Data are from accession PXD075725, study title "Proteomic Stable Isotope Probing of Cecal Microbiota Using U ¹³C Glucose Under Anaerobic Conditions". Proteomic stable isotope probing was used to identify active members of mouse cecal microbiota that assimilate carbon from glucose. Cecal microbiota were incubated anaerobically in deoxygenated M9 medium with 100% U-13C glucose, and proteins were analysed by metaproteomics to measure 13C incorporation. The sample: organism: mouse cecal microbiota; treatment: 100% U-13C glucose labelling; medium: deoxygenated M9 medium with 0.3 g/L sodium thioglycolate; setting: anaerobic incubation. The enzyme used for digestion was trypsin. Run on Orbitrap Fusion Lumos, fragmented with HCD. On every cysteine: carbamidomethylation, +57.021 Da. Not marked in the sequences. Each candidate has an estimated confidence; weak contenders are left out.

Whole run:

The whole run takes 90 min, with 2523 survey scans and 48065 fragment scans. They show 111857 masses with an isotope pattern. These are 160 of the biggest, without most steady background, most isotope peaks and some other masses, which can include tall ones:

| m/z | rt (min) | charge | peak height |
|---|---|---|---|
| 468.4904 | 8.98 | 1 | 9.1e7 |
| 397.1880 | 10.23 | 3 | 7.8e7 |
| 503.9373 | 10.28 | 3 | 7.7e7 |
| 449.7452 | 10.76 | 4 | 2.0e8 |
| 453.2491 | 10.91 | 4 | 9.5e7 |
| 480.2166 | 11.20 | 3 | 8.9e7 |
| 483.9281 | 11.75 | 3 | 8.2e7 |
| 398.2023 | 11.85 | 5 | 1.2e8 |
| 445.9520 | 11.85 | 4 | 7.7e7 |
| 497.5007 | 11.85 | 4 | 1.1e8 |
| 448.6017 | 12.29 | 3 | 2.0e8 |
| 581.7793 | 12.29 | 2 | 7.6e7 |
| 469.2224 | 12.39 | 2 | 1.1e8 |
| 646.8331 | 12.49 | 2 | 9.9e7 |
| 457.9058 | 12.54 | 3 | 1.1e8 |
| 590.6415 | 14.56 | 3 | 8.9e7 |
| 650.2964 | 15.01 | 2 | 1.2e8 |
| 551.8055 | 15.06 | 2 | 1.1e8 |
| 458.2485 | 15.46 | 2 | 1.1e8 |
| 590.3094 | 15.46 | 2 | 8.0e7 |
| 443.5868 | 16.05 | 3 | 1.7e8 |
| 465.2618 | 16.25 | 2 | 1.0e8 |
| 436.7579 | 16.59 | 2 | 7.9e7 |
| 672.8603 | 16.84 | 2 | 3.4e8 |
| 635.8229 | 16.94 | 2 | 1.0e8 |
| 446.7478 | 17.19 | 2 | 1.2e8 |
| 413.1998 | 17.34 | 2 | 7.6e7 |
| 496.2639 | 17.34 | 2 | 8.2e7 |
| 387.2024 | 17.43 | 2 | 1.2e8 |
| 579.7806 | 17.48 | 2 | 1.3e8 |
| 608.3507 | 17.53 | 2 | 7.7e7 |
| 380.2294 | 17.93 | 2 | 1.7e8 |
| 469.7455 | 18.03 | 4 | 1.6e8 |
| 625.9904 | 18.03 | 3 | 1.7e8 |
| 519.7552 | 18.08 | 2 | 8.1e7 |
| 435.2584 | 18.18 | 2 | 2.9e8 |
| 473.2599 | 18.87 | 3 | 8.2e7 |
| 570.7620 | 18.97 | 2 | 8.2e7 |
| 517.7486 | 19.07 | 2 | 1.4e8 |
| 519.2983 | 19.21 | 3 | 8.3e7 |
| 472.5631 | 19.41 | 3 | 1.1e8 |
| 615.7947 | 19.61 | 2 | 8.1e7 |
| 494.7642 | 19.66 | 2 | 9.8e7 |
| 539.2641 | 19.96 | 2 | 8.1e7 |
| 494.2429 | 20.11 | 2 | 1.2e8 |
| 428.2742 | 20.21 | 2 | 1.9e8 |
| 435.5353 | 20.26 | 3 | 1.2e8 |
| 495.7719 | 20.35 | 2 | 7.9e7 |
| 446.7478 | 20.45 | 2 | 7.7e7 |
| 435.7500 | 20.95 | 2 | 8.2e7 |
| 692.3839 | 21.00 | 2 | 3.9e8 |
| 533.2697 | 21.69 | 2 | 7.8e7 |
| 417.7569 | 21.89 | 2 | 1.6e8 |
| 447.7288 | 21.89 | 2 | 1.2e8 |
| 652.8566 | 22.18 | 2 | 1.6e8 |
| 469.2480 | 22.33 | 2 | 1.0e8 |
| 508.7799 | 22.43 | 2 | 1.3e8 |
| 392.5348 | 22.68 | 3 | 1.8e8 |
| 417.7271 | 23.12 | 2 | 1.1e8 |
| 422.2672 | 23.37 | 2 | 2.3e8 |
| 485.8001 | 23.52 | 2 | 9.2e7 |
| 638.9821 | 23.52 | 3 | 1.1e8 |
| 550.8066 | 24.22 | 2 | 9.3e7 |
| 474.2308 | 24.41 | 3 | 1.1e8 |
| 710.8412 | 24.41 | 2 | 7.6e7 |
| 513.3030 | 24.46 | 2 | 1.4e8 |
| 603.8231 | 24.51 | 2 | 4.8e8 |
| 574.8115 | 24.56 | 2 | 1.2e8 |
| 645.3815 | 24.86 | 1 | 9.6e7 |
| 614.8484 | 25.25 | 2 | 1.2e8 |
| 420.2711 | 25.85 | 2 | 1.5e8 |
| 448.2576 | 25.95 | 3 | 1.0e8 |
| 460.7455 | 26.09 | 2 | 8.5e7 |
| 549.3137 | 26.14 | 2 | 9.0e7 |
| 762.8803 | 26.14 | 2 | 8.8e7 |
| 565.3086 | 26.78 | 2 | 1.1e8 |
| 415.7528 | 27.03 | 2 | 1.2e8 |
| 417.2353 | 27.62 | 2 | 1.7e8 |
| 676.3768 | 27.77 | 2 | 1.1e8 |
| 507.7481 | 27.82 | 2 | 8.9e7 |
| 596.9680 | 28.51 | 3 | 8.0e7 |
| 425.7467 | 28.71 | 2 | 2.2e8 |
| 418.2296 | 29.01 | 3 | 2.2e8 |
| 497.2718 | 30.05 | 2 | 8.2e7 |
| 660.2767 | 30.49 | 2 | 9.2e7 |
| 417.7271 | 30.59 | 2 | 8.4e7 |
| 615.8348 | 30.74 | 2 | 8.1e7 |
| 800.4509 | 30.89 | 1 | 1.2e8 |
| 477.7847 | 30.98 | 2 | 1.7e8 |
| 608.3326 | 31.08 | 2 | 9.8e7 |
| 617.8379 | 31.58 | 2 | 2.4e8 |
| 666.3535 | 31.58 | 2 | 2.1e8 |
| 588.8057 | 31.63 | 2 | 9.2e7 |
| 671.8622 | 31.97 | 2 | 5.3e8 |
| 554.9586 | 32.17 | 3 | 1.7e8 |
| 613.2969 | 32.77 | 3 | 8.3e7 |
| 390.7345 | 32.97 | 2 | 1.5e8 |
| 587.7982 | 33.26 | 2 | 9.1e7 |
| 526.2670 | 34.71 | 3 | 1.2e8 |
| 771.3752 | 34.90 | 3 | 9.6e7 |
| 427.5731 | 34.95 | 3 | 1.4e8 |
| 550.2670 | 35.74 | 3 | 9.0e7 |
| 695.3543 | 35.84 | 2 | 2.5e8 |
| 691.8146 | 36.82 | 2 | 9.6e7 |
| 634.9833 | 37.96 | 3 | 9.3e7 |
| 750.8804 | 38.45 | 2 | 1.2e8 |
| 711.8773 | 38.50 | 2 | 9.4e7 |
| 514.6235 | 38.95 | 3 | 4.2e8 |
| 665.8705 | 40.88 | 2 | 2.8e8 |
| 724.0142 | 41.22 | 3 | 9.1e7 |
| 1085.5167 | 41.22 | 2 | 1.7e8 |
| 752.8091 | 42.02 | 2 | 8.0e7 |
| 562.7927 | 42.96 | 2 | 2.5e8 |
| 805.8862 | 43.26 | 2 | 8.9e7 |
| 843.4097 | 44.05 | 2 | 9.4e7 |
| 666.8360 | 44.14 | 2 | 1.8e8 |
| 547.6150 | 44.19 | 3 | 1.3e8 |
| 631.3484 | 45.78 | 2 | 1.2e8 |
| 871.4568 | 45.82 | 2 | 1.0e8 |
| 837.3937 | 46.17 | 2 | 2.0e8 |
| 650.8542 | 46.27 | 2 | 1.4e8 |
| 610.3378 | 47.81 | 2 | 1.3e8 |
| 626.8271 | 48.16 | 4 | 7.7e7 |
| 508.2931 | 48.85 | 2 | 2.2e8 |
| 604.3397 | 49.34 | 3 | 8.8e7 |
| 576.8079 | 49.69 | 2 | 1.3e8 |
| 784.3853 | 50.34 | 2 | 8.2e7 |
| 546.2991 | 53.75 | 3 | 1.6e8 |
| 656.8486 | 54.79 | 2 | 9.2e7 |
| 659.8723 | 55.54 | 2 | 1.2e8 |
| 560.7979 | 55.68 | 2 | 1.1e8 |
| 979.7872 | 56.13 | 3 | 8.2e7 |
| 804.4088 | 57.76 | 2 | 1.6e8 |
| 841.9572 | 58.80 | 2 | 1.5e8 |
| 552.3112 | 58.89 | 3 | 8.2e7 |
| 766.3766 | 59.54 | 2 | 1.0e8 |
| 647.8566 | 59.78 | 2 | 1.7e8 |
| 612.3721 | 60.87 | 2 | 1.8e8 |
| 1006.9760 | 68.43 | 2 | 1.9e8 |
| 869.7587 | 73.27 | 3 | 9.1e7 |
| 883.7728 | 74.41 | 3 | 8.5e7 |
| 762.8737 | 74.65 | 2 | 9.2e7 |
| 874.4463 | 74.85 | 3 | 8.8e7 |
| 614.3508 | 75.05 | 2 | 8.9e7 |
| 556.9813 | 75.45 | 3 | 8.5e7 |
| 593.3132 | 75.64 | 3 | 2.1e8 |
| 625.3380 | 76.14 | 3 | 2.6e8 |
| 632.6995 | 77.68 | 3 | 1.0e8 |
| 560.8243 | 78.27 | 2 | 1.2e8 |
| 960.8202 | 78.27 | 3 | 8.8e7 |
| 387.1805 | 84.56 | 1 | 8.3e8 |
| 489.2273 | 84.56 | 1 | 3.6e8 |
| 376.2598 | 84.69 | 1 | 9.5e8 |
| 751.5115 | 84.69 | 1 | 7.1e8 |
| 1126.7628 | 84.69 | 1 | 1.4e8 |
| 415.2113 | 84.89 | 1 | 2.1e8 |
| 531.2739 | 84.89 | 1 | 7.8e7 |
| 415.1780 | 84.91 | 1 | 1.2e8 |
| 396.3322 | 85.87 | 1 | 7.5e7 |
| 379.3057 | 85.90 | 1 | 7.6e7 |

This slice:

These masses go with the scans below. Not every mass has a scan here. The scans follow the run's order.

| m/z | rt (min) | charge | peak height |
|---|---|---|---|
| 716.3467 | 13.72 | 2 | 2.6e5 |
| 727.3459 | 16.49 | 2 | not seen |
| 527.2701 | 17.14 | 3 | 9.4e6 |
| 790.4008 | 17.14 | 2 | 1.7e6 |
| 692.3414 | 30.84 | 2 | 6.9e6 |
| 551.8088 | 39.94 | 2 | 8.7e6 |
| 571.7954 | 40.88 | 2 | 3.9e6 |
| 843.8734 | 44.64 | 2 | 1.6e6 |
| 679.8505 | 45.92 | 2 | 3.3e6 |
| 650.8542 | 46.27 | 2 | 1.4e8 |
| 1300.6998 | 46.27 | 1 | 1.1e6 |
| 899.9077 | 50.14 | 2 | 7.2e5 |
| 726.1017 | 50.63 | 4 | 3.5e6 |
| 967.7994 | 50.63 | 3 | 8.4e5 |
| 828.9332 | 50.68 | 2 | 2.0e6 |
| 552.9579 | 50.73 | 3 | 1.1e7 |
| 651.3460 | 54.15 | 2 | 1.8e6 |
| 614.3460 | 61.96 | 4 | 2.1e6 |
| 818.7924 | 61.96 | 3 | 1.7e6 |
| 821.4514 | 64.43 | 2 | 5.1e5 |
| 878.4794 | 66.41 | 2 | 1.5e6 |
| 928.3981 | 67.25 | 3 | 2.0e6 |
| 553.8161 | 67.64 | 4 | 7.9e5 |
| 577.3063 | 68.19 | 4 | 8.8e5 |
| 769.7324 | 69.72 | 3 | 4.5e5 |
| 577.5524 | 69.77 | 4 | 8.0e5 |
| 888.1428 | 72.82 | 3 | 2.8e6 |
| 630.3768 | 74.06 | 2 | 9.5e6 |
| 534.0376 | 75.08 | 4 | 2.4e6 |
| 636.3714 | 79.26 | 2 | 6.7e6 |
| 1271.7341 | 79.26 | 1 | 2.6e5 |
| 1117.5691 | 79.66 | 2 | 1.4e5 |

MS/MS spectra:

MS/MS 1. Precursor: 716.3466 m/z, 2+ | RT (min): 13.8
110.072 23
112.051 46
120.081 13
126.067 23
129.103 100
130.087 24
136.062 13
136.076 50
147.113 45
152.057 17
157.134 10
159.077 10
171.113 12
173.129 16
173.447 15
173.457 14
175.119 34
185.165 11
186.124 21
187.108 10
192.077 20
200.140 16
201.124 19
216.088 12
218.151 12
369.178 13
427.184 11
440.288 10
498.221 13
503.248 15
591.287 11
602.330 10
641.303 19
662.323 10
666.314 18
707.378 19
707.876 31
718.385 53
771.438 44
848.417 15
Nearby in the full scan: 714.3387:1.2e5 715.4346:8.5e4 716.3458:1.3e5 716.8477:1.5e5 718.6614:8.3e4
Explained peaks:
147.113  y1
641.303  y6
171.113  b2
848.417  b8
129.103  y1-H2O
130.087  y1-NH3
369.178  y7-NH3(2+)
110.072  imm. H
136.076  imm. Y
Rank 1: LGETYNIGGHNEK (prob. 90%)

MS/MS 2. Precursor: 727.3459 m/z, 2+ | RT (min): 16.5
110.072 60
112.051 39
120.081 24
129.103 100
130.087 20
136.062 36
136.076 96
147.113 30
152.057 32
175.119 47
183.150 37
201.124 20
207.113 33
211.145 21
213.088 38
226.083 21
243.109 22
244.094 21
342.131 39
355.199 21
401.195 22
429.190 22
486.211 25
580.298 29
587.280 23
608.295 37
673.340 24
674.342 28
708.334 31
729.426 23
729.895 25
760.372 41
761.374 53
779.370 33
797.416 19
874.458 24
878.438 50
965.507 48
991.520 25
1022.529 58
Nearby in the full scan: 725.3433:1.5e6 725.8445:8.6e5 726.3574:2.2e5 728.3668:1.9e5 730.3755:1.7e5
Explained peaks: -
Rank 1: no confident match

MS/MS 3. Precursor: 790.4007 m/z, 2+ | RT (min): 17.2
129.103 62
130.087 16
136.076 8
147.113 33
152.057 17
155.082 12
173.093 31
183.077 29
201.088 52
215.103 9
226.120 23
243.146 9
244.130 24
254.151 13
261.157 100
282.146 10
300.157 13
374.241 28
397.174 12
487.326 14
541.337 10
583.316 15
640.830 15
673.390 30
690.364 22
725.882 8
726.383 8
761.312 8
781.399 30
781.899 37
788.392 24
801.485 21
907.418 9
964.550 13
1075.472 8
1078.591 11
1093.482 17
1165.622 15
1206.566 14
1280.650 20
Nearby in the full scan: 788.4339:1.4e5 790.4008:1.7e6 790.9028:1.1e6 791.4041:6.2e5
Explained peaks:
147.113  y1
261.157  y2
374.241  y3
487.326  y4
673.390  y6
801.485  y7
964.550  y8
1078.591  y9
1165.622  y10
583.316  y10(2+)
1280.650  y11
640.830  y11(2+)
690.364  y12(2+)
725.882  y13(2+)
201.088  b2
300.157  b3
907.418  b8
1093.482  b10
1206.566  b11
129.103  y1-H2O
130.087  y1-NH3
243.146  y2-H2O
244.130  y2-NH3
183.077  b2-H2O
282.146  b3-H2O
397.174  b4-H2O
761.312  b7-H2O
1075.472  b10-H2O
173.093  a2
781.399  p-H2O(2+)
215.103  internal-VD
136.076  imm. Y
726.383  y13(2+)+i
781.899  p-H2O(2+)+i
Rank 1: EAVDSNYKGEIINK (prob. 99%)

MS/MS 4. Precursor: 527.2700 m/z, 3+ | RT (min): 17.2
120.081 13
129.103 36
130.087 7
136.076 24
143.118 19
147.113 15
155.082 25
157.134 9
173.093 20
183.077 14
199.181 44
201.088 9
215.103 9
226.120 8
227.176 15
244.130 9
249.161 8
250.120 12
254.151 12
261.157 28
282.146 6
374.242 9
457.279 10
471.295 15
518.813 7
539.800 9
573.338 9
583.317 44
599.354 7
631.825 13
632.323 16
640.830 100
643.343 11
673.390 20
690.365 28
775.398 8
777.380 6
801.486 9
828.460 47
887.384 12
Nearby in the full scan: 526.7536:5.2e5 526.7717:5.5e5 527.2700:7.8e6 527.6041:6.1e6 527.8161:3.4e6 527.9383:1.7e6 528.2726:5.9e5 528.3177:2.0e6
Same neutral mass as scan 3, at another charge and at about the same time. The peaks in common include that scan's y1, y2, y3, y6, y7, y10(2+), y11(2+) and y12(2+).
Explained peaks:
147.113  y1
261.157  y2
374.242  y3
673.390  y6
801.486  y7
539.800  y9(2+)
583.317  y10(2+)
640.830  y11(2+)
690.365  y12(2+)
201.088  b2
129.103  y1-H2O
130.087  y1-NH3
244.130  y2-NH3
631.825  y11-H2O(2+)
632.323  y11-NH3(2+)
183.077  b2-H2O
282.146  b3-H2O
173.093  a2
199.181  internal-II-CO
215.103  internal-VD
227.176  internal-II
136.076  imm. Y
Rank 1: EAVDSNYKGEIINK (prob. 99%)

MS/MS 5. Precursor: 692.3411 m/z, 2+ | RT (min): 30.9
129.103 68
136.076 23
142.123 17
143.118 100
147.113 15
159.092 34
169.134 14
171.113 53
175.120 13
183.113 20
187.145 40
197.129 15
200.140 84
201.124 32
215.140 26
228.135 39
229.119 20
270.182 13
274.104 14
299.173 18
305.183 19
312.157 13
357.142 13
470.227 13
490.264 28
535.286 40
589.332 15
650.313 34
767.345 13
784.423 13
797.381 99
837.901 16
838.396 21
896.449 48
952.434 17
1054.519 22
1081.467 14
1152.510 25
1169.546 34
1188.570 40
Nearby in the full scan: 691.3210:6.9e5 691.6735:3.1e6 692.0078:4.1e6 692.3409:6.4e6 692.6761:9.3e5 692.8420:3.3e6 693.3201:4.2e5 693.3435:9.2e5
Explained peaks:
175.120  y1
535.286  y5
650.313  y6
797.381  y7
896.449  y8
1054.519  y10
1169.546  y11
215.140  b2
197.129  b2-H2O
312.157  b3-H2O
470.227  b5-H2O
187.145  a2
274.104  internal-TDG
Rank 1: LTDGTVFDSSVSR (prob. 99%)

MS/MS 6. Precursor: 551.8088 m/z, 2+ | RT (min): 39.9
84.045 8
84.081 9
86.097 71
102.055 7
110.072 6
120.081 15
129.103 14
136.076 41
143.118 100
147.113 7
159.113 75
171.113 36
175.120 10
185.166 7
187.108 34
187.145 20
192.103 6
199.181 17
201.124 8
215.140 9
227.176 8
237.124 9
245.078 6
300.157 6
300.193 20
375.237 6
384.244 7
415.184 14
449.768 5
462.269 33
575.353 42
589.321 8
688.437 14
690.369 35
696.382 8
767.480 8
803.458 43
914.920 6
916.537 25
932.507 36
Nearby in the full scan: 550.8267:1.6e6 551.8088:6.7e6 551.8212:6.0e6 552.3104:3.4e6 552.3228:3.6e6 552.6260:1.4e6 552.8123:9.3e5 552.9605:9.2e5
Explained peaks:
175.120  y1
375.237  y3
462.269  y4
575.353  y5
688.437  y6
803.458  y7
932.507  y8
171.113  b2
300.157  b3
415.184  b4
143.118  a2
199.181  internal-II-CO
201.124  internal-IS
227.176  internal-II
245.078  internal-ED
84.045  imm. E-H2O
86.097  imm. L/I
102.055  imm. E
Rank 1: AVEDIISTVR (prob. 99%)
Apparently also in the isolation window: SVLLTAEELK, charge 2, m/z 551.82; its peaks: y1 147.113, b2 187.108, b3 300.193, y5 589.321, y6 690.369, y8 916.537

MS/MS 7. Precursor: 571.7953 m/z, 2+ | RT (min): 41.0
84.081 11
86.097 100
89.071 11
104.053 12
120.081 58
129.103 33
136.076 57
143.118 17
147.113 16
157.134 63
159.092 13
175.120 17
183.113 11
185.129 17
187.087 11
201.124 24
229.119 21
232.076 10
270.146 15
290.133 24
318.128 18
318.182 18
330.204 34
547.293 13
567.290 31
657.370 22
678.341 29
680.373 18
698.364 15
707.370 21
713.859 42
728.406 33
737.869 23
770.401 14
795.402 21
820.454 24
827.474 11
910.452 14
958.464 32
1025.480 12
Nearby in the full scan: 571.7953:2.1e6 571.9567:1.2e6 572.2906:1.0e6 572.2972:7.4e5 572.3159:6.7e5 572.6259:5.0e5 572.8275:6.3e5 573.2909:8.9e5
Explained peaks:
175.120  y1
567.290  y5
680.373  y6
795.402  y7
958.464  y8
185.129  b2
157.134  a2
86.097  imm. L/I
136.076  imm. Y
Rank 1: AIYDITAGYR (prob. 99%)

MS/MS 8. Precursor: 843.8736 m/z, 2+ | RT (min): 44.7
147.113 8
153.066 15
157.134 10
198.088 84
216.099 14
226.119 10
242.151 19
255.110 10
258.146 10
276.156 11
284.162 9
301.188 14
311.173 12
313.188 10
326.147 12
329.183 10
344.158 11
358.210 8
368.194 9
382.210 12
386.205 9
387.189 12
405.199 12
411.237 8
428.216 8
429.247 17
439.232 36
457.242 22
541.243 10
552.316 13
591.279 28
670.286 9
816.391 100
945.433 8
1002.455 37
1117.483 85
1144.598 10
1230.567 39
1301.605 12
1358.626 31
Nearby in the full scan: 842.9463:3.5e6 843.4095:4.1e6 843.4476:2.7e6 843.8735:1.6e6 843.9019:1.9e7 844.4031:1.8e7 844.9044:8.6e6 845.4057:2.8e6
Explained peaks: -
Rank 1: FNTETNCACILGMR (prob. 45%)

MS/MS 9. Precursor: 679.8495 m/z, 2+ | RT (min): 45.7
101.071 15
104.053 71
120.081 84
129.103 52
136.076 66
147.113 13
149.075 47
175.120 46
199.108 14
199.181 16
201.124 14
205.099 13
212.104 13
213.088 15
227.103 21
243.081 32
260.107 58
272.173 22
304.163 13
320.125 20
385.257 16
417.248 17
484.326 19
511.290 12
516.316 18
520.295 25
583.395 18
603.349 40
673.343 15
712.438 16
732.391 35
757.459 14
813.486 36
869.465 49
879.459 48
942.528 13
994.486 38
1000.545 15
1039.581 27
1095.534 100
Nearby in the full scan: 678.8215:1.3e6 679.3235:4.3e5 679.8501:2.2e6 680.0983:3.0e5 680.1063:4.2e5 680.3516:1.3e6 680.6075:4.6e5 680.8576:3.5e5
Explained peaks:
175.120  y1
272.173  y2
385.257  y3
484.326  y4
583.395  y5
712.438  y6
813.486  y7
942.528  y8
1039.581  y9
520.295  y9(2+)
205.099  b2
320.125  b3
511.290  y9-H2O(2+)
120.081  imm. F
Rank 1: FGDPETEVVLPR (prob. 99%)

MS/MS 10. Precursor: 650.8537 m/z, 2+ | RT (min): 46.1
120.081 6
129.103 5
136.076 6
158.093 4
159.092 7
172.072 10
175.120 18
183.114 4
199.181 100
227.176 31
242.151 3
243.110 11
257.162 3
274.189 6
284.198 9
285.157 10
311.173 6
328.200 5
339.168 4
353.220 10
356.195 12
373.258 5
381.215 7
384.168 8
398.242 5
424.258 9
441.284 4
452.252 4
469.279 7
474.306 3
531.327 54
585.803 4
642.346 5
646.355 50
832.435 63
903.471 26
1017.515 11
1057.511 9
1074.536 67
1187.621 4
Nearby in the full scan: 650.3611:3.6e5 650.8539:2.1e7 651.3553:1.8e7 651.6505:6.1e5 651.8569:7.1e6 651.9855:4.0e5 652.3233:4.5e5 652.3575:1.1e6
Explained peaks:
175.120  y1
274.189  y2
373.258  y3
474.306  y4
531.327  y5
646.355  y6
832.435  y7
903.471  y8
1017.515  y9
1074.536  y10
1187.621  y11
227.176  b2
284.198  b3
398.242  b4
469.279  b5
158.093  y1-NH3
257.162  y2-NH3
1057.511  y10-NH3
585.803  y11-NH3(2+)
381.215  b4-NH3
452.252  b5-NH3
199.181  a2
441.284  a5
642.346  p-NH3(2+)
172.072  internal-GN
243.110  internal-GNA
285.157  internal-LGN
356.195  internal-LGNA
159.092  imm. W
Rank 1: LLGNAWDGTVVR (prob. 99%)

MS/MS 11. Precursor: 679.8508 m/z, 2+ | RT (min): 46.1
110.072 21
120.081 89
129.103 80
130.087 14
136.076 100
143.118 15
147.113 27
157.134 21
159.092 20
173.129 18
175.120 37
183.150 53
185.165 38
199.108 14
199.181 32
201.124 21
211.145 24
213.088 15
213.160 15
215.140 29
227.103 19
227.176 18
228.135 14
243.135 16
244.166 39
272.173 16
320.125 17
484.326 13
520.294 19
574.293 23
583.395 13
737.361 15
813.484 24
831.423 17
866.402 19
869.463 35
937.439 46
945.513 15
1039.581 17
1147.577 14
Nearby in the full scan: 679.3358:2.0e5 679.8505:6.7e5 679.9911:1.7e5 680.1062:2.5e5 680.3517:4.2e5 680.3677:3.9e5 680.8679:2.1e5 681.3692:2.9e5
The same precursor as scan 9 and at about the same time. The peaks in common include scan 9's b3, y1, y2, y4, y5, y7, y9 and y9(2+).
Explained peaks:
175.120  y1
272.173  y2
484.326  y4
583.395  y5
813.484  y7
1039.581  y9
520.294  y9(2+)
320.125  b3
120.081  imm. F
Rank 1: FGDPETEVVLPR (prob. 99%)

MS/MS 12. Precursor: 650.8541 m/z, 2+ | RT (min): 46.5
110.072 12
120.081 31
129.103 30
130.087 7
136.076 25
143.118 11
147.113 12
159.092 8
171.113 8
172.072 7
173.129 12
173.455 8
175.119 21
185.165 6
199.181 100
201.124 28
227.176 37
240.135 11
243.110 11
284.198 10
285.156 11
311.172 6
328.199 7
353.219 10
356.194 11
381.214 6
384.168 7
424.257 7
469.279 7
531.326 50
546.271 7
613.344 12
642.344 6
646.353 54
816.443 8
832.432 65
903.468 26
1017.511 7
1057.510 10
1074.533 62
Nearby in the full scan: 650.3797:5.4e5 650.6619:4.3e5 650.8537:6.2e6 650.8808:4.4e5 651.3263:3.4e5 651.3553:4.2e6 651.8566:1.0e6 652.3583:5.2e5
The same precursor as scan 10 and at about the same time. Shared peaks include that scan's b5, y1, y5, y6, y7, y8, y9 and y10.
Explained peaks:
175.119  y1
531.326  y5
646.353  y6
832.432  y7
903.468  y8
1017.511  y9
1074.533  y10
227.176  b2
284.198  b3
469.279  b5
1057.510  y10-NH3
381.214  b4-NH3
199.181  a2
642.344  p-NH3(2+)
143.118  internal-LG-CO
171.113  internal-LG
172.072  internal-GN
173.129  internal-TV-CO
201.124  internal-TV
243.110  internal-GNA
285.156  internal-LGN
356.194  internal-LGNA
159.092  imm. W
Rank 1: LLGNAWDGTVVR (prob. 99%)

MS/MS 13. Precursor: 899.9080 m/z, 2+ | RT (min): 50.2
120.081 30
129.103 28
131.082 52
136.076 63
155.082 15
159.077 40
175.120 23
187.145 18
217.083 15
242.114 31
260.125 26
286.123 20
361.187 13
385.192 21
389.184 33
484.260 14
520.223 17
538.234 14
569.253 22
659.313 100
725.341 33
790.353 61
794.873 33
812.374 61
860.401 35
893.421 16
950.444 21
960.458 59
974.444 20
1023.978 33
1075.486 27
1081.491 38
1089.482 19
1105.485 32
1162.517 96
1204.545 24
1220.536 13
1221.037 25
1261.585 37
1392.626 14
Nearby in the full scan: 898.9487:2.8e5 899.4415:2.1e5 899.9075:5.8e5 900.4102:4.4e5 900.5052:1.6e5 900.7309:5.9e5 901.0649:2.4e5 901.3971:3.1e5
Explained peaks:
175.120  y1
361.187  y3
659.313  y6
790.353  y7
960.458  y9
1075.486  y10
1162.517  y11
1261.585  y12
1392.626  y13
159.077  b2
260.125  b3
538.234  b5
242.114  b3-H2O
389.184  b4-H2O
520.223  b5-H2O
131.082  a2
120.081  imm. F
Rank 1: SATFMVSDGIMPSNEGR (prob. 99%)

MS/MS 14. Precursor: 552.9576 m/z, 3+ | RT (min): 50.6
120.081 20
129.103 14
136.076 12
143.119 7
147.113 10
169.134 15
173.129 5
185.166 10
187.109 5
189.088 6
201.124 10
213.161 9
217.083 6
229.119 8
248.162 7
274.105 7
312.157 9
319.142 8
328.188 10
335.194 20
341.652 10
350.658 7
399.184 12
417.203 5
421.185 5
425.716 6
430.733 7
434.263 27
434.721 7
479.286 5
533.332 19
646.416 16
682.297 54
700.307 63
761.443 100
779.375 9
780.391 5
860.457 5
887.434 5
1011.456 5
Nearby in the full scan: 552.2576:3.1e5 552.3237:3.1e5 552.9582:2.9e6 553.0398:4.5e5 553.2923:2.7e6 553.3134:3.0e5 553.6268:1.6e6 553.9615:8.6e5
Explained peaks:
147.113  y1
248.162  y2
335.194  y3
434.263  y4
533.332  y5
646.416  y6
761.443  y7
479.286  y9(2+)
700.307  b6
350.658  b6(2+)
399.184  b7(2+)
1011.456  b9
129.103  y1-H2O
421.185  b4-H2O
682.297  b6-H2O
341.652  b6-H2O(2+)
185.166  internal-LV-CO
187.109  internal-VS
189.088  internal-ST
201.124  internal-DL-CO
213.161  internal-LV
229.119  internal-DL
312.157  internal-PVD
328.188  internal-VDL
120.081  imm. F
Rank 1: EATHFNPVDLVVSTK (prob. 99%)

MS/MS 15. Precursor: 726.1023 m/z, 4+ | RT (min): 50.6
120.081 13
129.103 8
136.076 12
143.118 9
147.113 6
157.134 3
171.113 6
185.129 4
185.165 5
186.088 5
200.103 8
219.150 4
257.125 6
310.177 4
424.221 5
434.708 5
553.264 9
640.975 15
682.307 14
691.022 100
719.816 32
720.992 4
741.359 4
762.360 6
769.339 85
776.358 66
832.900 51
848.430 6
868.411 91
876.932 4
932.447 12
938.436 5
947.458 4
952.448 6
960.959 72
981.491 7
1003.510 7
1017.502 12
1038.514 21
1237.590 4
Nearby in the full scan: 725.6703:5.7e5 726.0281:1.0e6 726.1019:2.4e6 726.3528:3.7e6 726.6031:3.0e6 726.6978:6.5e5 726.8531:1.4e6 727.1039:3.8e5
Explained peaks:
147.113  y1
310.177  y2
424.221  y3
553.264  y4
682.307  y5
769.339  y6
868.411  y7
434.708  y7(2+)
981.491  y8
1038.514  y9
719.816  b13(2+)
776.358  b14(2+)
832.900  b15(2+)
932.447  b17(2+)
960.959  b18(2+)
640.975  b18(3+)
1017.502  b19(2+)
129.103  y1-H2O
952.448  b18-NH3(2+)
143.118  internal-GL-CO
157.134  internal-IA-CO
171.113  internal-GL
185.129  internal-IA
186.088  internal-QG
200.103  internal-AQ
257.125  internal-AQG
136.076  imm. Y
Rank 1: AAEGHDENISREEIIAQGLVSEENYK (prob. 90%)

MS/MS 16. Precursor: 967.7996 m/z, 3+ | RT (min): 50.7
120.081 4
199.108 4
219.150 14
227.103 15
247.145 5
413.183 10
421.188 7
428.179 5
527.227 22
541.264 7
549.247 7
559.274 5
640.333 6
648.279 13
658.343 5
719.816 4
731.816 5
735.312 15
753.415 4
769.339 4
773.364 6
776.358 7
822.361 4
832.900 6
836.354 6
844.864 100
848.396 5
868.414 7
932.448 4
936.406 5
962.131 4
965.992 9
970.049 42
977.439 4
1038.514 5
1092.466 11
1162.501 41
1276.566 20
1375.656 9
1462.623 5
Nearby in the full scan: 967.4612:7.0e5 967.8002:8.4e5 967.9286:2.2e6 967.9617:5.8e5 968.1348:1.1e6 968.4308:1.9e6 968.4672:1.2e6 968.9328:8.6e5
The same neutral mass as scan 15, in a different charge state and at about the same time. Shared peaks include scan 15's b13(2+), b14(2+), b15(2+), b17(2+), y6, y7 and y9.
Explained peaks:
769.339  y6
868.414  y7
1038.514  y9
719.816  b13(2+)
776.358  b14(2+)
832.900  b15(2+)
932.448  b17(2+)
962.131  p-NH3(3+)
Rank 1: AAEGHDENISREEIIAQGLVSEENYK (prob. 60%)
Apparently also in the isolation window: TADGTIVLADEISPDTCR, charge 2, m/z 967.46; its peaks: b6 559.274, y5 648.279, b7 658.343, y6 735.312, y7 848.396, y8 977.439, y9 1092.466, y12 1375.656

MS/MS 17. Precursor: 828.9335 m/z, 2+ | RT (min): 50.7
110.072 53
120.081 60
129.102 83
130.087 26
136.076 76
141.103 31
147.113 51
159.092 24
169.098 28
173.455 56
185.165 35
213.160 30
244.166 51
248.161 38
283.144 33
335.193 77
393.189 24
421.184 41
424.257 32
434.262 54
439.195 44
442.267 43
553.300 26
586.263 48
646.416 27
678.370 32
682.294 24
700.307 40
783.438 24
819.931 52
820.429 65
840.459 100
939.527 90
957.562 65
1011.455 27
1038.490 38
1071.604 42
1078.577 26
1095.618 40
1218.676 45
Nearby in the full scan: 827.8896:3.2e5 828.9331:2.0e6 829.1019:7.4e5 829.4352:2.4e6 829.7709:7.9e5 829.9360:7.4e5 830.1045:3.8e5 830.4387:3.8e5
The same neutral mass as scan 14, in a different charge state and at about the same time. The peaks in common include scan 14's b6, b9, y1, y2, y3, y4 and y6.
Explained peaks:
147.113  y1
248.161  y2
335.193  y3
434.262  y4
646.416  y6
957.562  y9
1071.604  y10
1218.676  y11
678.370  y12(2+)
439.195  b4
586.263  b5
700.307  b6
1011.455  b9
129.102  y1-H2O
130.087  y1-NH3
421.184  b4-H2O
682.294  b6-H2O
819.931  p-H2O(2+)
820.429  p-NH3(2+)
110.072  imm. H
120.081  imm. F
Rank 1: EATHFNPVDLVVSTK (prob. 99%)
Apparently also in the isolation window: VLEPHDGEELTGLGVVGNVQPTPK, charge 3, m/z 829.10; its peaks: b2 213.160, y2 244.166, y4 442.267, y7 783.438, y8 840.459, y9 939.527, y11 1095.618

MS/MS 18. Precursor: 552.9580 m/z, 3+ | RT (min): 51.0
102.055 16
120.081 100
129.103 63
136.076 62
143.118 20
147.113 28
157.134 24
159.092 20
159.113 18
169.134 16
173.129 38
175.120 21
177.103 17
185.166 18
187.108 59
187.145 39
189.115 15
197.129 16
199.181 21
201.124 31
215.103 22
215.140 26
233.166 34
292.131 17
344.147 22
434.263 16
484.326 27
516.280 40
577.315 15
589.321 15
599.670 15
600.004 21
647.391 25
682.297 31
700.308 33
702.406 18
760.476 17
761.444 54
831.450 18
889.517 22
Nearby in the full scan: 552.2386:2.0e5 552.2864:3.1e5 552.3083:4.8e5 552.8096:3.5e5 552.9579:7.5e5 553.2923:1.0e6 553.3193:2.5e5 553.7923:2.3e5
The same neutral mass as scan 17, in a different charge state and at about the same time. The peaks in common include scan 17's b6, y1 and y4.
Explained peaks:
147.113  y1
434.263  y4
761.444  y7
700.308  b6
129.103  y1-H2O
159.092  y3-H2O(2+)
682.297  b6-H2O
102.055  a1
120.081  imm. F
Rank 1: EATHFNPVDLVVSTK (prob. 90%)

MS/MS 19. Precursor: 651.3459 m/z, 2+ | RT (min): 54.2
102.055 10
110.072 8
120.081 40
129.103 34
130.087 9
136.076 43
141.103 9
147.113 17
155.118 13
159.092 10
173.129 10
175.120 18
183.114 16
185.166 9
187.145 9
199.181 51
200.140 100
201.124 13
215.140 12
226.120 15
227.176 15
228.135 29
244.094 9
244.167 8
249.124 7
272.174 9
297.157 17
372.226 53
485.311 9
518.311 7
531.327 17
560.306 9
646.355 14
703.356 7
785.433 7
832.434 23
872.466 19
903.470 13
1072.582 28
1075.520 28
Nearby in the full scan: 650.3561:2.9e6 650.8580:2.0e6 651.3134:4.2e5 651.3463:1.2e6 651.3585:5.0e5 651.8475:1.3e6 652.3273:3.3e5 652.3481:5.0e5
Against scan 12, this peptide measures about 0.98 Da heavier. Shared peaks include that scan's b2, y1, y5, y6, y7 and y8. Moved by the same mass: that scan's y10 to 1075.520.
Explained peaks:
175.120  y1
531.327  y5
646.355  y6
832.434  y7
903.470  y8
1075.520  y10
227.176  b2
199.181  a2
244.094  internal-GN(deam)A
159.092  imm. W
Rank 1: LLGN(deam)AWDGTVVR (prob. 98%)

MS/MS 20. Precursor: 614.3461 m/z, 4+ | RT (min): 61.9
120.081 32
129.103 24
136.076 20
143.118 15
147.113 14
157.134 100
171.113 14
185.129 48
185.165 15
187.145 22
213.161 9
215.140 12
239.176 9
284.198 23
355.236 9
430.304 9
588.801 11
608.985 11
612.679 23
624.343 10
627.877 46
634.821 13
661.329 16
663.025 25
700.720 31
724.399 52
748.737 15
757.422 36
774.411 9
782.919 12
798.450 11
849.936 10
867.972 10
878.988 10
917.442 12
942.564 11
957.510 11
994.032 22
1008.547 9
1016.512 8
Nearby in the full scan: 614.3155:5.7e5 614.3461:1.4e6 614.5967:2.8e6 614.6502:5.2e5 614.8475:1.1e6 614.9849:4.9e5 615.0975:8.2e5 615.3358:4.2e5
Explained peaks:
147.113  y1
430.304  y4
942.564  y9
627.877  y12(2+)
878.988  y16(2+)
994.032  y18(2+)
663.025  y18(3+)
700.720  y19(3+)
724.399  y20(3+)
757.422  y21(3+)
185.129  b2
284.198  b3
355.236  b4
957.510  b9
129.103  y1-H2O
157.134  a2
143.118  internal-VA-CO
171.113  internal-VA
185.165  internal-LV-CO
187.145  internal-IT-CO
213.161  internal-LV
215.140  internal-IT
Rank 1: ALVAITECVKDPSKGNLLDLAVK (prob. 90%)

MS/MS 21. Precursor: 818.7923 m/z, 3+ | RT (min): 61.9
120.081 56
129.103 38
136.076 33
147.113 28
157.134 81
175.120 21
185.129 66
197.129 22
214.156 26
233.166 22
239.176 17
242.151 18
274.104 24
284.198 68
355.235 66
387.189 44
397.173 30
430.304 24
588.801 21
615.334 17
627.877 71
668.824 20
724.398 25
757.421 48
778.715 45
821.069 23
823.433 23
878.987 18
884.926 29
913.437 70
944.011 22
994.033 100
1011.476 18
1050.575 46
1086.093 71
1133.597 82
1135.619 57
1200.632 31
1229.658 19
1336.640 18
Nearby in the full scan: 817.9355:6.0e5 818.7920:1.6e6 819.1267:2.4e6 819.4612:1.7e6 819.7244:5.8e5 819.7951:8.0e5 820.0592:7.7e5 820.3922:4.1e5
Same neutral mass as scan 20, in a different charge state and at about the same time. Recurring here: scan 20's b4, y1, y4, y12(2+), y16(2+), y18(2+), y20(3+) and y21(3+).
Explained peaks:
147.113  y1
430.304  y4
627.877  y12(2+)
878.987  y16(2+)
994.033  y18(2+)
1050.575  y19(2+)
1086.093  y20(2+)
724.398  y20(3+)
1135.619  y21(2+)
757.421  y21(3+)
185.129  b2
284.198  b3
355.235  b4
1200.632  b11
129.103  y1-H2O
157.134  a2
Rank 1: ALVAITECVKDPSKGNLLDLAVK (prob. 90%)

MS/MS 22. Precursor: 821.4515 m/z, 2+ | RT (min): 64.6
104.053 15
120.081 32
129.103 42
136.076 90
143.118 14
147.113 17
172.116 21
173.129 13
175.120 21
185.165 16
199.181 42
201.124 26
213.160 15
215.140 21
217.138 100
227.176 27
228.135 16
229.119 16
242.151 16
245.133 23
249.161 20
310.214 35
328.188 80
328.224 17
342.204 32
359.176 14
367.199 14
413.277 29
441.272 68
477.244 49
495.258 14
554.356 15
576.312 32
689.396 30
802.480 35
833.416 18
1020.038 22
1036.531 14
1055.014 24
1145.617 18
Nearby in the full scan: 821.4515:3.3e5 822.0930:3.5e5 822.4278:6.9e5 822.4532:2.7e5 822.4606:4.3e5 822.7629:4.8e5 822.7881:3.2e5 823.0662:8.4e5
Explained peaks:
175.120  y1
833.416  y7
242.151  b3
120.081  imm. F
Rank 1: AIGIIINNPEFADVR (prob. 60%)
Apparently also in the isolation window: NALKDAGYSASQIDEVILVGGSTR, charge 3, m/z 822.09; its peaks: y5 477.244, y6 576.312, y7 689.396, y8 802.480, y11 1145.617

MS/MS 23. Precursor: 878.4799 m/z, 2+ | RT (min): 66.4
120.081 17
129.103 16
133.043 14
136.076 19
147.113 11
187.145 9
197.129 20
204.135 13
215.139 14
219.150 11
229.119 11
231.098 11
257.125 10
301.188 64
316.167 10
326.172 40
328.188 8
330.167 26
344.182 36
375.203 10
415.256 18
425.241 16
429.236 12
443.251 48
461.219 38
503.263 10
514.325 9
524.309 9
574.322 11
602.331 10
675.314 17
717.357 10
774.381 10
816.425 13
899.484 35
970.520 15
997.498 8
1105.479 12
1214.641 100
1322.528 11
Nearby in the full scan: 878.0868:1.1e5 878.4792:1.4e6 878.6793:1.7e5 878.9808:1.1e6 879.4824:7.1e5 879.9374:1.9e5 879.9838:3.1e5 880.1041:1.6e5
Explained peaks:
147.113  y1
574.322  y5
899.484  y8
970.520  y9
1214.641  y11
215.139  b2
344.182  b3
443.251  b4
129.103  y1-H2O
197.129  b2-H2O
326.172  b3-H2O
425.241  b4-H2O
524.309  b5-H2O
187.145  a2
415.256  a4
229.119  internal-EV
231.098  internal-TE
316.167  internal-PFA
328.188  internal-EVV
330.167  internal-TEV
429.236  internal-TEVV
120.081  imm. F
Rank 1: LTEVVPFAPIDE(me)NVAK (prob. 75%); else LTEVVPFAPID(me)ENVAK (prob. 10%)
The site of the modification is ambiguous.

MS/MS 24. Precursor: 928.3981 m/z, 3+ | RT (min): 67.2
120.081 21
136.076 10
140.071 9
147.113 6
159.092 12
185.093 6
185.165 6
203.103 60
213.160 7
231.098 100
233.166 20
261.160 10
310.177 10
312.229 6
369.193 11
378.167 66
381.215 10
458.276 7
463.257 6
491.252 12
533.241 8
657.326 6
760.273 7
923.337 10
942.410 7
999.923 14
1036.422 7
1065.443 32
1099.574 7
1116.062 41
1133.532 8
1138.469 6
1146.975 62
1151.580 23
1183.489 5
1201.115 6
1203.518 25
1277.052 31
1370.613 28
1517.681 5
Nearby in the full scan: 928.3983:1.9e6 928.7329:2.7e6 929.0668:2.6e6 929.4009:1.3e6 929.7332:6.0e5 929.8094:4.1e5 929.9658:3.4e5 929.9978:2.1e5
Explained peaks:
147.113  y1
310.177  y2
381.215  y3
657.326  y5
1370.613  y11
1517.681  y12
942.410  y15(2+)
1065.443  y17(2+)
1146.975  y18(2+)
1203.518  y19(2+)
1277.052  y20(2+)
231.098  b2
378.167  b3
491.252  b4
1138.469  y18-NH3(2+)
203.103  a2
463.257  a4
233.166  internal-FL-CO
261.160  internal-FL
120.081  imm. F
136.076  imm. Y
Rank 1: TEFLYMDNDHFPTEEEQFEAYK (prob. 99%)

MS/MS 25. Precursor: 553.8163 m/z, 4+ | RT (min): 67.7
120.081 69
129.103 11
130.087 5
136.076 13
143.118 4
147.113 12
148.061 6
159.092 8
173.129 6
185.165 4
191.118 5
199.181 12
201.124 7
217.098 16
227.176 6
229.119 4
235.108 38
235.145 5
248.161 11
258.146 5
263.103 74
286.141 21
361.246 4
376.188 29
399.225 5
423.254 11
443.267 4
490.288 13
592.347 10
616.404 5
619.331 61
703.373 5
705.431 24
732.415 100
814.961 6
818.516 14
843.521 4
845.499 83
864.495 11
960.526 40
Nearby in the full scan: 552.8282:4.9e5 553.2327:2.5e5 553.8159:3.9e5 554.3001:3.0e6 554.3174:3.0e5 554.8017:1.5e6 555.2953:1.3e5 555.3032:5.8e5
Explained peaks:
147.113  y1
616.404  y5
814.961  y14(2+)
864.495  y15(2+)
129.103  y1-H2O
130.087  y1-NH3
960.526  b18-H2O(2+)
143.118  a2
Rank 1: IGNSIVEDDKLDLALDIIKK (prob. 60%)

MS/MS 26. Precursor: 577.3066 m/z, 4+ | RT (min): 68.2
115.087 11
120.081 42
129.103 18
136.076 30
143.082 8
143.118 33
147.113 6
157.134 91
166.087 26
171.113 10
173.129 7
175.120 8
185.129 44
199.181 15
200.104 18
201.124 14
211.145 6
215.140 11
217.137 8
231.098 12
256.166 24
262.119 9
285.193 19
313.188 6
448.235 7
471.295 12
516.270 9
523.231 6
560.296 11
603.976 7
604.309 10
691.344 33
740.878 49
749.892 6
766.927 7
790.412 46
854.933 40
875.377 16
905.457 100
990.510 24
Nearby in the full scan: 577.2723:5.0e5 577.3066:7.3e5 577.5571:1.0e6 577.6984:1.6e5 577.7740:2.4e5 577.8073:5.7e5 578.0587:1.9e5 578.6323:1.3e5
Explained peaks:
175.120  y1
516.270  y4
560.296  y9(2+)
691.344  y11(2+)
740.878  y12(2+)
790.412  y13(2+)
854.933  y14(2+)
905.457  y15(2+)
603.976  y15(3+)
990.510  y17(2+)
185.129  b2
256.166  b3
157.134  a2
115.087  internal-AA-CO
143.082  internal-AA
143.118  internal-GI-CO
171.113  internal-GI
200.104  internal-AAG
215.140  internal-IT
231.098  internal-TE
313.188  internal-LAAG
120.081  imm. F
136.076  imm. Y
604.309  y15(3+)+i
Rank 1: ALAAGITEVVFDRNGYLFHGR (prob. 99%)

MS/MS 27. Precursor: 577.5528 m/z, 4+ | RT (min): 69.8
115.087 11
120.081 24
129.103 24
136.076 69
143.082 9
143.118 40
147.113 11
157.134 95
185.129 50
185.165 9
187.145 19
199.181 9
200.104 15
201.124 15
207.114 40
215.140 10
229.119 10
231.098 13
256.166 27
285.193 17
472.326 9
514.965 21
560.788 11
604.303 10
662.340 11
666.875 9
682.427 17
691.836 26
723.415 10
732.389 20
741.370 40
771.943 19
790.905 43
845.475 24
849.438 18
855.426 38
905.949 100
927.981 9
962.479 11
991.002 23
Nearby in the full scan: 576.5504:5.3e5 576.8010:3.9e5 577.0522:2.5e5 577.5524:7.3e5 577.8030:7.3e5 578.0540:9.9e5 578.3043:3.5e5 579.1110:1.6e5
Compared with scan 26, the neutral mass is about 0.98 Da heavier. The peaks in common include scan 26's b2 and b3. Shifted by that mass, divided by the ion's charge: scan 26's y9(2+) to 560.788, y11(2+) to 691.836, y12(2+) to 741.370, y13(2+) to 790.905, y14(2+) to 855.426.
Explained peaks:
849.438  y7
560.788  y9(2+)
691.836  y11(2+)
741.370  y12(2+)
790.905  y13(2+)
855.426  y14(2+)
905.949  y15(2+)
604.303  y15(3+)
991.002  y17(2+)
185.129  b2
256.166  b3
157.134  a2
115.087  internal-AA-CO
143.082  internal-AA
187.145  internal-IT-CO
200.104  internal-AAG
201.124  internal-EV-CO
215.140  internal-IT
229.119  internal-EV
231.098  internal-TE
120.081  imm. F
136.076  imm. Y
Rank 1: ALAAGITEVVFDRN(deam)GYLFHGR (prob. 98%)

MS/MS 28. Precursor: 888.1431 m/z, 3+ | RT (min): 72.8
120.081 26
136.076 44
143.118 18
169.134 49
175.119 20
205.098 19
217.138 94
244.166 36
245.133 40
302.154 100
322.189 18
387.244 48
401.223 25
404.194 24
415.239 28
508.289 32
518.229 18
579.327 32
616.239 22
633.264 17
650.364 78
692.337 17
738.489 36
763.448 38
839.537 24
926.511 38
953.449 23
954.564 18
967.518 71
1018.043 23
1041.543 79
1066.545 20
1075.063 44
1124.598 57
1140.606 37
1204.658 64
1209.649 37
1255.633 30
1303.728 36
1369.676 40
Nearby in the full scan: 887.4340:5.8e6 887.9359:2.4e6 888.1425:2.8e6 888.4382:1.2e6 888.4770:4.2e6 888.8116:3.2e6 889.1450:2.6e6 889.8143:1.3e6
Explained peaks:
244.166  y2
738.489  y7
839.537  y8
954.564  y9
1204.658  y11
1303.728  y12
967.518  y17(2+)
1018.043  y18(2+)
1075.063  y19(2+)
1124.598  y20(2+)
1209.649  y22(2+)
245.133  b2
302.154  b3
415.239  b4
1066.545  y19-NH3(2+)
217.138  a2
387.244  a4
401.223  internal-MGIV
518.229  internal-PEYQ
136.076  imm. Y
Rank 1: IMGIVNTPEYQIVYSDTPGVLKPK (prob. 99%)
Apparently also in the isolation window: FGAQNDVDYIAASFVR, charge 2, m/z 886.93; its peaks: y1 175.119, b2 205.098, b4 404.194, y4 508.289, y5 579.327, b6 633.264, y6 650.364, y7 763.448, y8 926.511, y9 1041.543, y10 1140.606, y11 1255.633, y12 1369.676

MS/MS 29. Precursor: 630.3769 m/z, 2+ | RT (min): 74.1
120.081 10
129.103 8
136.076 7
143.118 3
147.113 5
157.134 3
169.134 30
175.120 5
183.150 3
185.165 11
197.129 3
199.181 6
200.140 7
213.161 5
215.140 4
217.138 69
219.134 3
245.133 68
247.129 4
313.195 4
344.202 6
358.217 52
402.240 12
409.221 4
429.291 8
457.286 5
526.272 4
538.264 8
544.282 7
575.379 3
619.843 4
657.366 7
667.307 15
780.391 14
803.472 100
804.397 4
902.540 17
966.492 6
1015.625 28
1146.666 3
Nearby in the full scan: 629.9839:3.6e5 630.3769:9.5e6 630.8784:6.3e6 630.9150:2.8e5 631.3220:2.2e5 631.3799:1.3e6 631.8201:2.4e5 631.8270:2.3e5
Explained peaks:
147.113  y1
575.379  y5
803.472  y7
402.240  y7(2+)
902.540  y8
1015.625  y9
1146.666  y10
245.133  b2
358.217  b3
457.286  b4
129.103  y1-H2O
217.138  a2
429.291  a4
169.134  internal-VP-CO
185.165  internal-LV-CO
197.129  internal-VP
213.161  internal-LV
215.140  internal-TL
344.202  internal-MLV
544.282  internal-PMTTL
657.366  internal-PMTTLL
Rank 1: IMLVPMTTLLK (prob. 99%)

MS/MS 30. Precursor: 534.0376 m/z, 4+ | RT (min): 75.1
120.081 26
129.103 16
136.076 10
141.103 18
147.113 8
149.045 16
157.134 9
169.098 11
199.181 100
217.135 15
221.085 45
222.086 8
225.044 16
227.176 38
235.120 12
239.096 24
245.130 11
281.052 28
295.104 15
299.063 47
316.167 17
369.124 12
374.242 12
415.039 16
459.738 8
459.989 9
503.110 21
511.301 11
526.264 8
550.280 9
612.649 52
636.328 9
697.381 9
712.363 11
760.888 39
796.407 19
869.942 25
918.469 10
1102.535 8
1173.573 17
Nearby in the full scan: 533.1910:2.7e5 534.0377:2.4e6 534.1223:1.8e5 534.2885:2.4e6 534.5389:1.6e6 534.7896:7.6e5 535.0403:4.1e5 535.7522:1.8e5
Explained peaks:
147.113  y1
374.242  y4
511.301  y5
697.381  y6
1102.535  y9
1173.573  y10
712.363  y12(2+)
760.888  y13(2+)
796.407  y14(2+)
869.942  y15(2+)
918.469  y16(2+)
612.649  y16(3+)
459.738  y16(4+)
636.328  y17(3+)
227.176  b2
129.103  y1-H2O
199.181  a2
141.103  internal-AP-CO
169.098  internal-AP
217.135  internal-PF-CO
235.120  internal-PH
245.130  internal-PF
316.167  internal-APF
550.280  internal-PFAPH
120.081  imm. F
459.989  y16(4+)+i
Rank 1: LIAPFAPHIAEEFWHGLGK (prob. 99%)

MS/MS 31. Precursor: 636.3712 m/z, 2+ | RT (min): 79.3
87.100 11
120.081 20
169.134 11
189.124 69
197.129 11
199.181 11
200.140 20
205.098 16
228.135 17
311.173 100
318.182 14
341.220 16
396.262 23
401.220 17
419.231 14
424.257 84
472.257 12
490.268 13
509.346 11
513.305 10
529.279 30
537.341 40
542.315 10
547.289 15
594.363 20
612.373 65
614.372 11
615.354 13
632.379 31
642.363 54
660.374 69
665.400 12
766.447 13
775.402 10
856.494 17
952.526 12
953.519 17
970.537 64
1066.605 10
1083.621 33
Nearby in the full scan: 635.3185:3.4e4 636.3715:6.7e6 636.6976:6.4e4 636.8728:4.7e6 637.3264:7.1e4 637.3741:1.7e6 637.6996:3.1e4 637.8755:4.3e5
Explained peaks:
189.124  y2
612.373  y6
205.098  b2
318.182  b3
419.231  b4
490.268  b5
547.289  b6
660.374  b7
856.494  b9
970.537  b10
1083.621  b11
401.220  b4-H2O
472.257  b5-H2O
529.279  b6-H2O
642.363  b7-H2O
952.526  b10-H2O
953.519  b10-NH3
1066.605  b11-NH3
632.379  a7
169.134  internal-PV-CO
197.129  internal-PV
200.140  internal-NL-CO
228.135  internal-NL
311.173  internal-PVN
341.220  internal-NLL
424.257  internal-LPVN
537.341  internal-PVNLL
120.081  imm. F
Rank 1: FGLTAGLPVNLLG (prob. 99%)

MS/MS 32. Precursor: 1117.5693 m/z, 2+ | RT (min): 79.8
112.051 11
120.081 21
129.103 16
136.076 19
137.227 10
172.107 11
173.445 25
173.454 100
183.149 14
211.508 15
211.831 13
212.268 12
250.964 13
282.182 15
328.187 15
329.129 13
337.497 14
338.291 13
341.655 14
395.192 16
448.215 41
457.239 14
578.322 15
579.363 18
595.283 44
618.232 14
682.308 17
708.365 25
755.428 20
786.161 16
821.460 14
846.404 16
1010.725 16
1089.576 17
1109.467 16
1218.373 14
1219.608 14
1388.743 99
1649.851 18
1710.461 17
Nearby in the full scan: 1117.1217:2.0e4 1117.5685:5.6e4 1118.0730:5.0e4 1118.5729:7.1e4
Explained peaks:
448.215  y4
595.283  y5
708.365  y6
821.460  y7
1388.743  y12
1649.851  y14
328.187  b3
846.404  b7
682.308  b6-NH3
120.081  imm. F
Rank 1: VLDEQNFPIDELLLFGSER (prob. 90%)

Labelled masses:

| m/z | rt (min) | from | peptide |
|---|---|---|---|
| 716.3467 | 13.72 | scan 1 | LGETYNIGGHNEK |
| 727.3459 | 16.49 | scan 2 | unlabelled |
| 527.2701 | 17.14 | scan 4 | EAVDSNYKGEIINK |
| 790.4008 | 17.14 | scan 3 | EAVDSNYKGEIINK |
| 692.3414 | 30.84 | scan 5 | LTDGTVFDSSVSR |
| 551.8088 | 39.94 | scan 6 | AVEDIISTVR |
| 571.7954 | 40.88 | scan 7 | AIYDITAGYR |
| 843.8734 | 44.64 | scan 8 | FNTETNCACILGMR (only a guess) |
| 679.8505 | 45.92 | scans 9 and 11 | FGDPETEVVLPR |
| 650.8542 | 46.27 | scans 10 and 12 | LLGNAWDGTVVR |
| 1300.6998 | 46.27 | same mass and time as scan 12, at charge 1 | LLGNAWDGTVVR |
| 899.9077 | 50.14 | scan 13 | SATFMVSDGIMPSNEGR |
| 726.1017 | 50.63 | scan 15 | AAEGHDENISREEIIAQGLVSEENYK |
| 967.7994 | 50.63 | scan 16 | AAEGHDENISREEIIAQGLVSEENYK (uncertain) |
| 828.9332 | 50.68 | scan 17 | EATHFNPVDLVVSTK |
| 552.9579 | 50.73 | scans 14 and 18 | EATHFNPVDLVVSTK |
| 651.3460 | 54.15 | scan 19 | LLGN(deam)AWDGTVVR |
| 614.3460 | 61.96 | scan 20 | ALVAITECVKDPSKGNLLDLAVK |
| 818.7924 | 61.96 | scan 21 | ALVAITECVKDPSKGNLLDLAVK |
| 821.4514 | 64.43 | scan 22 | AIGIIINNPEFADVR (uncertain) |
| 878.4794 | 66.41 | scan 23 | LTEVVPFAPIDE(me)NVAK (site uncertain) |
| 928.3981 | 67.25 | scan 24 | TEFLYMDNDHFPTEEEQFEAYK |
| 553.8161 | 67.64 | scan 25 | IGNSIVEDDKLDLALDIIKK (uncertain) |
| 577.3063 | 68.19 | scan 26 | ALAAGITEVVFDRNGYLFHGR |
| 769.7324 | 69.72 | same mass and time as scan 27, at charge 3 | ALAAGITEVVFDRN(deam)GYLFHGR |
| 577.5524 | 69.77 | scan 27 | ALAAGITEVVFDRN(deam)GYLFHGR |
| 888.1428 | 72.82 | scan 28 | IMGIVNTPEYQIVYSDTPGVLKPK |
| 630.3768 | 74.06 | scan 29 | IMLVPMTTLLK |
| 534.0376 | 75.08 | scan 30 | LIAPFAPHIAEEFWHGLGK |
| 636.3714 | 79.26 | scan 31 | FGLTAGLPVNLLG |
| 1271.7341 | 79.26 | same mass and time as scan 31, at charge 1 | FGLTAGLPVNLLG |
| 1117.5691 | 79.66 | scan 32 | VLDEQNFPIDELLLFGSER |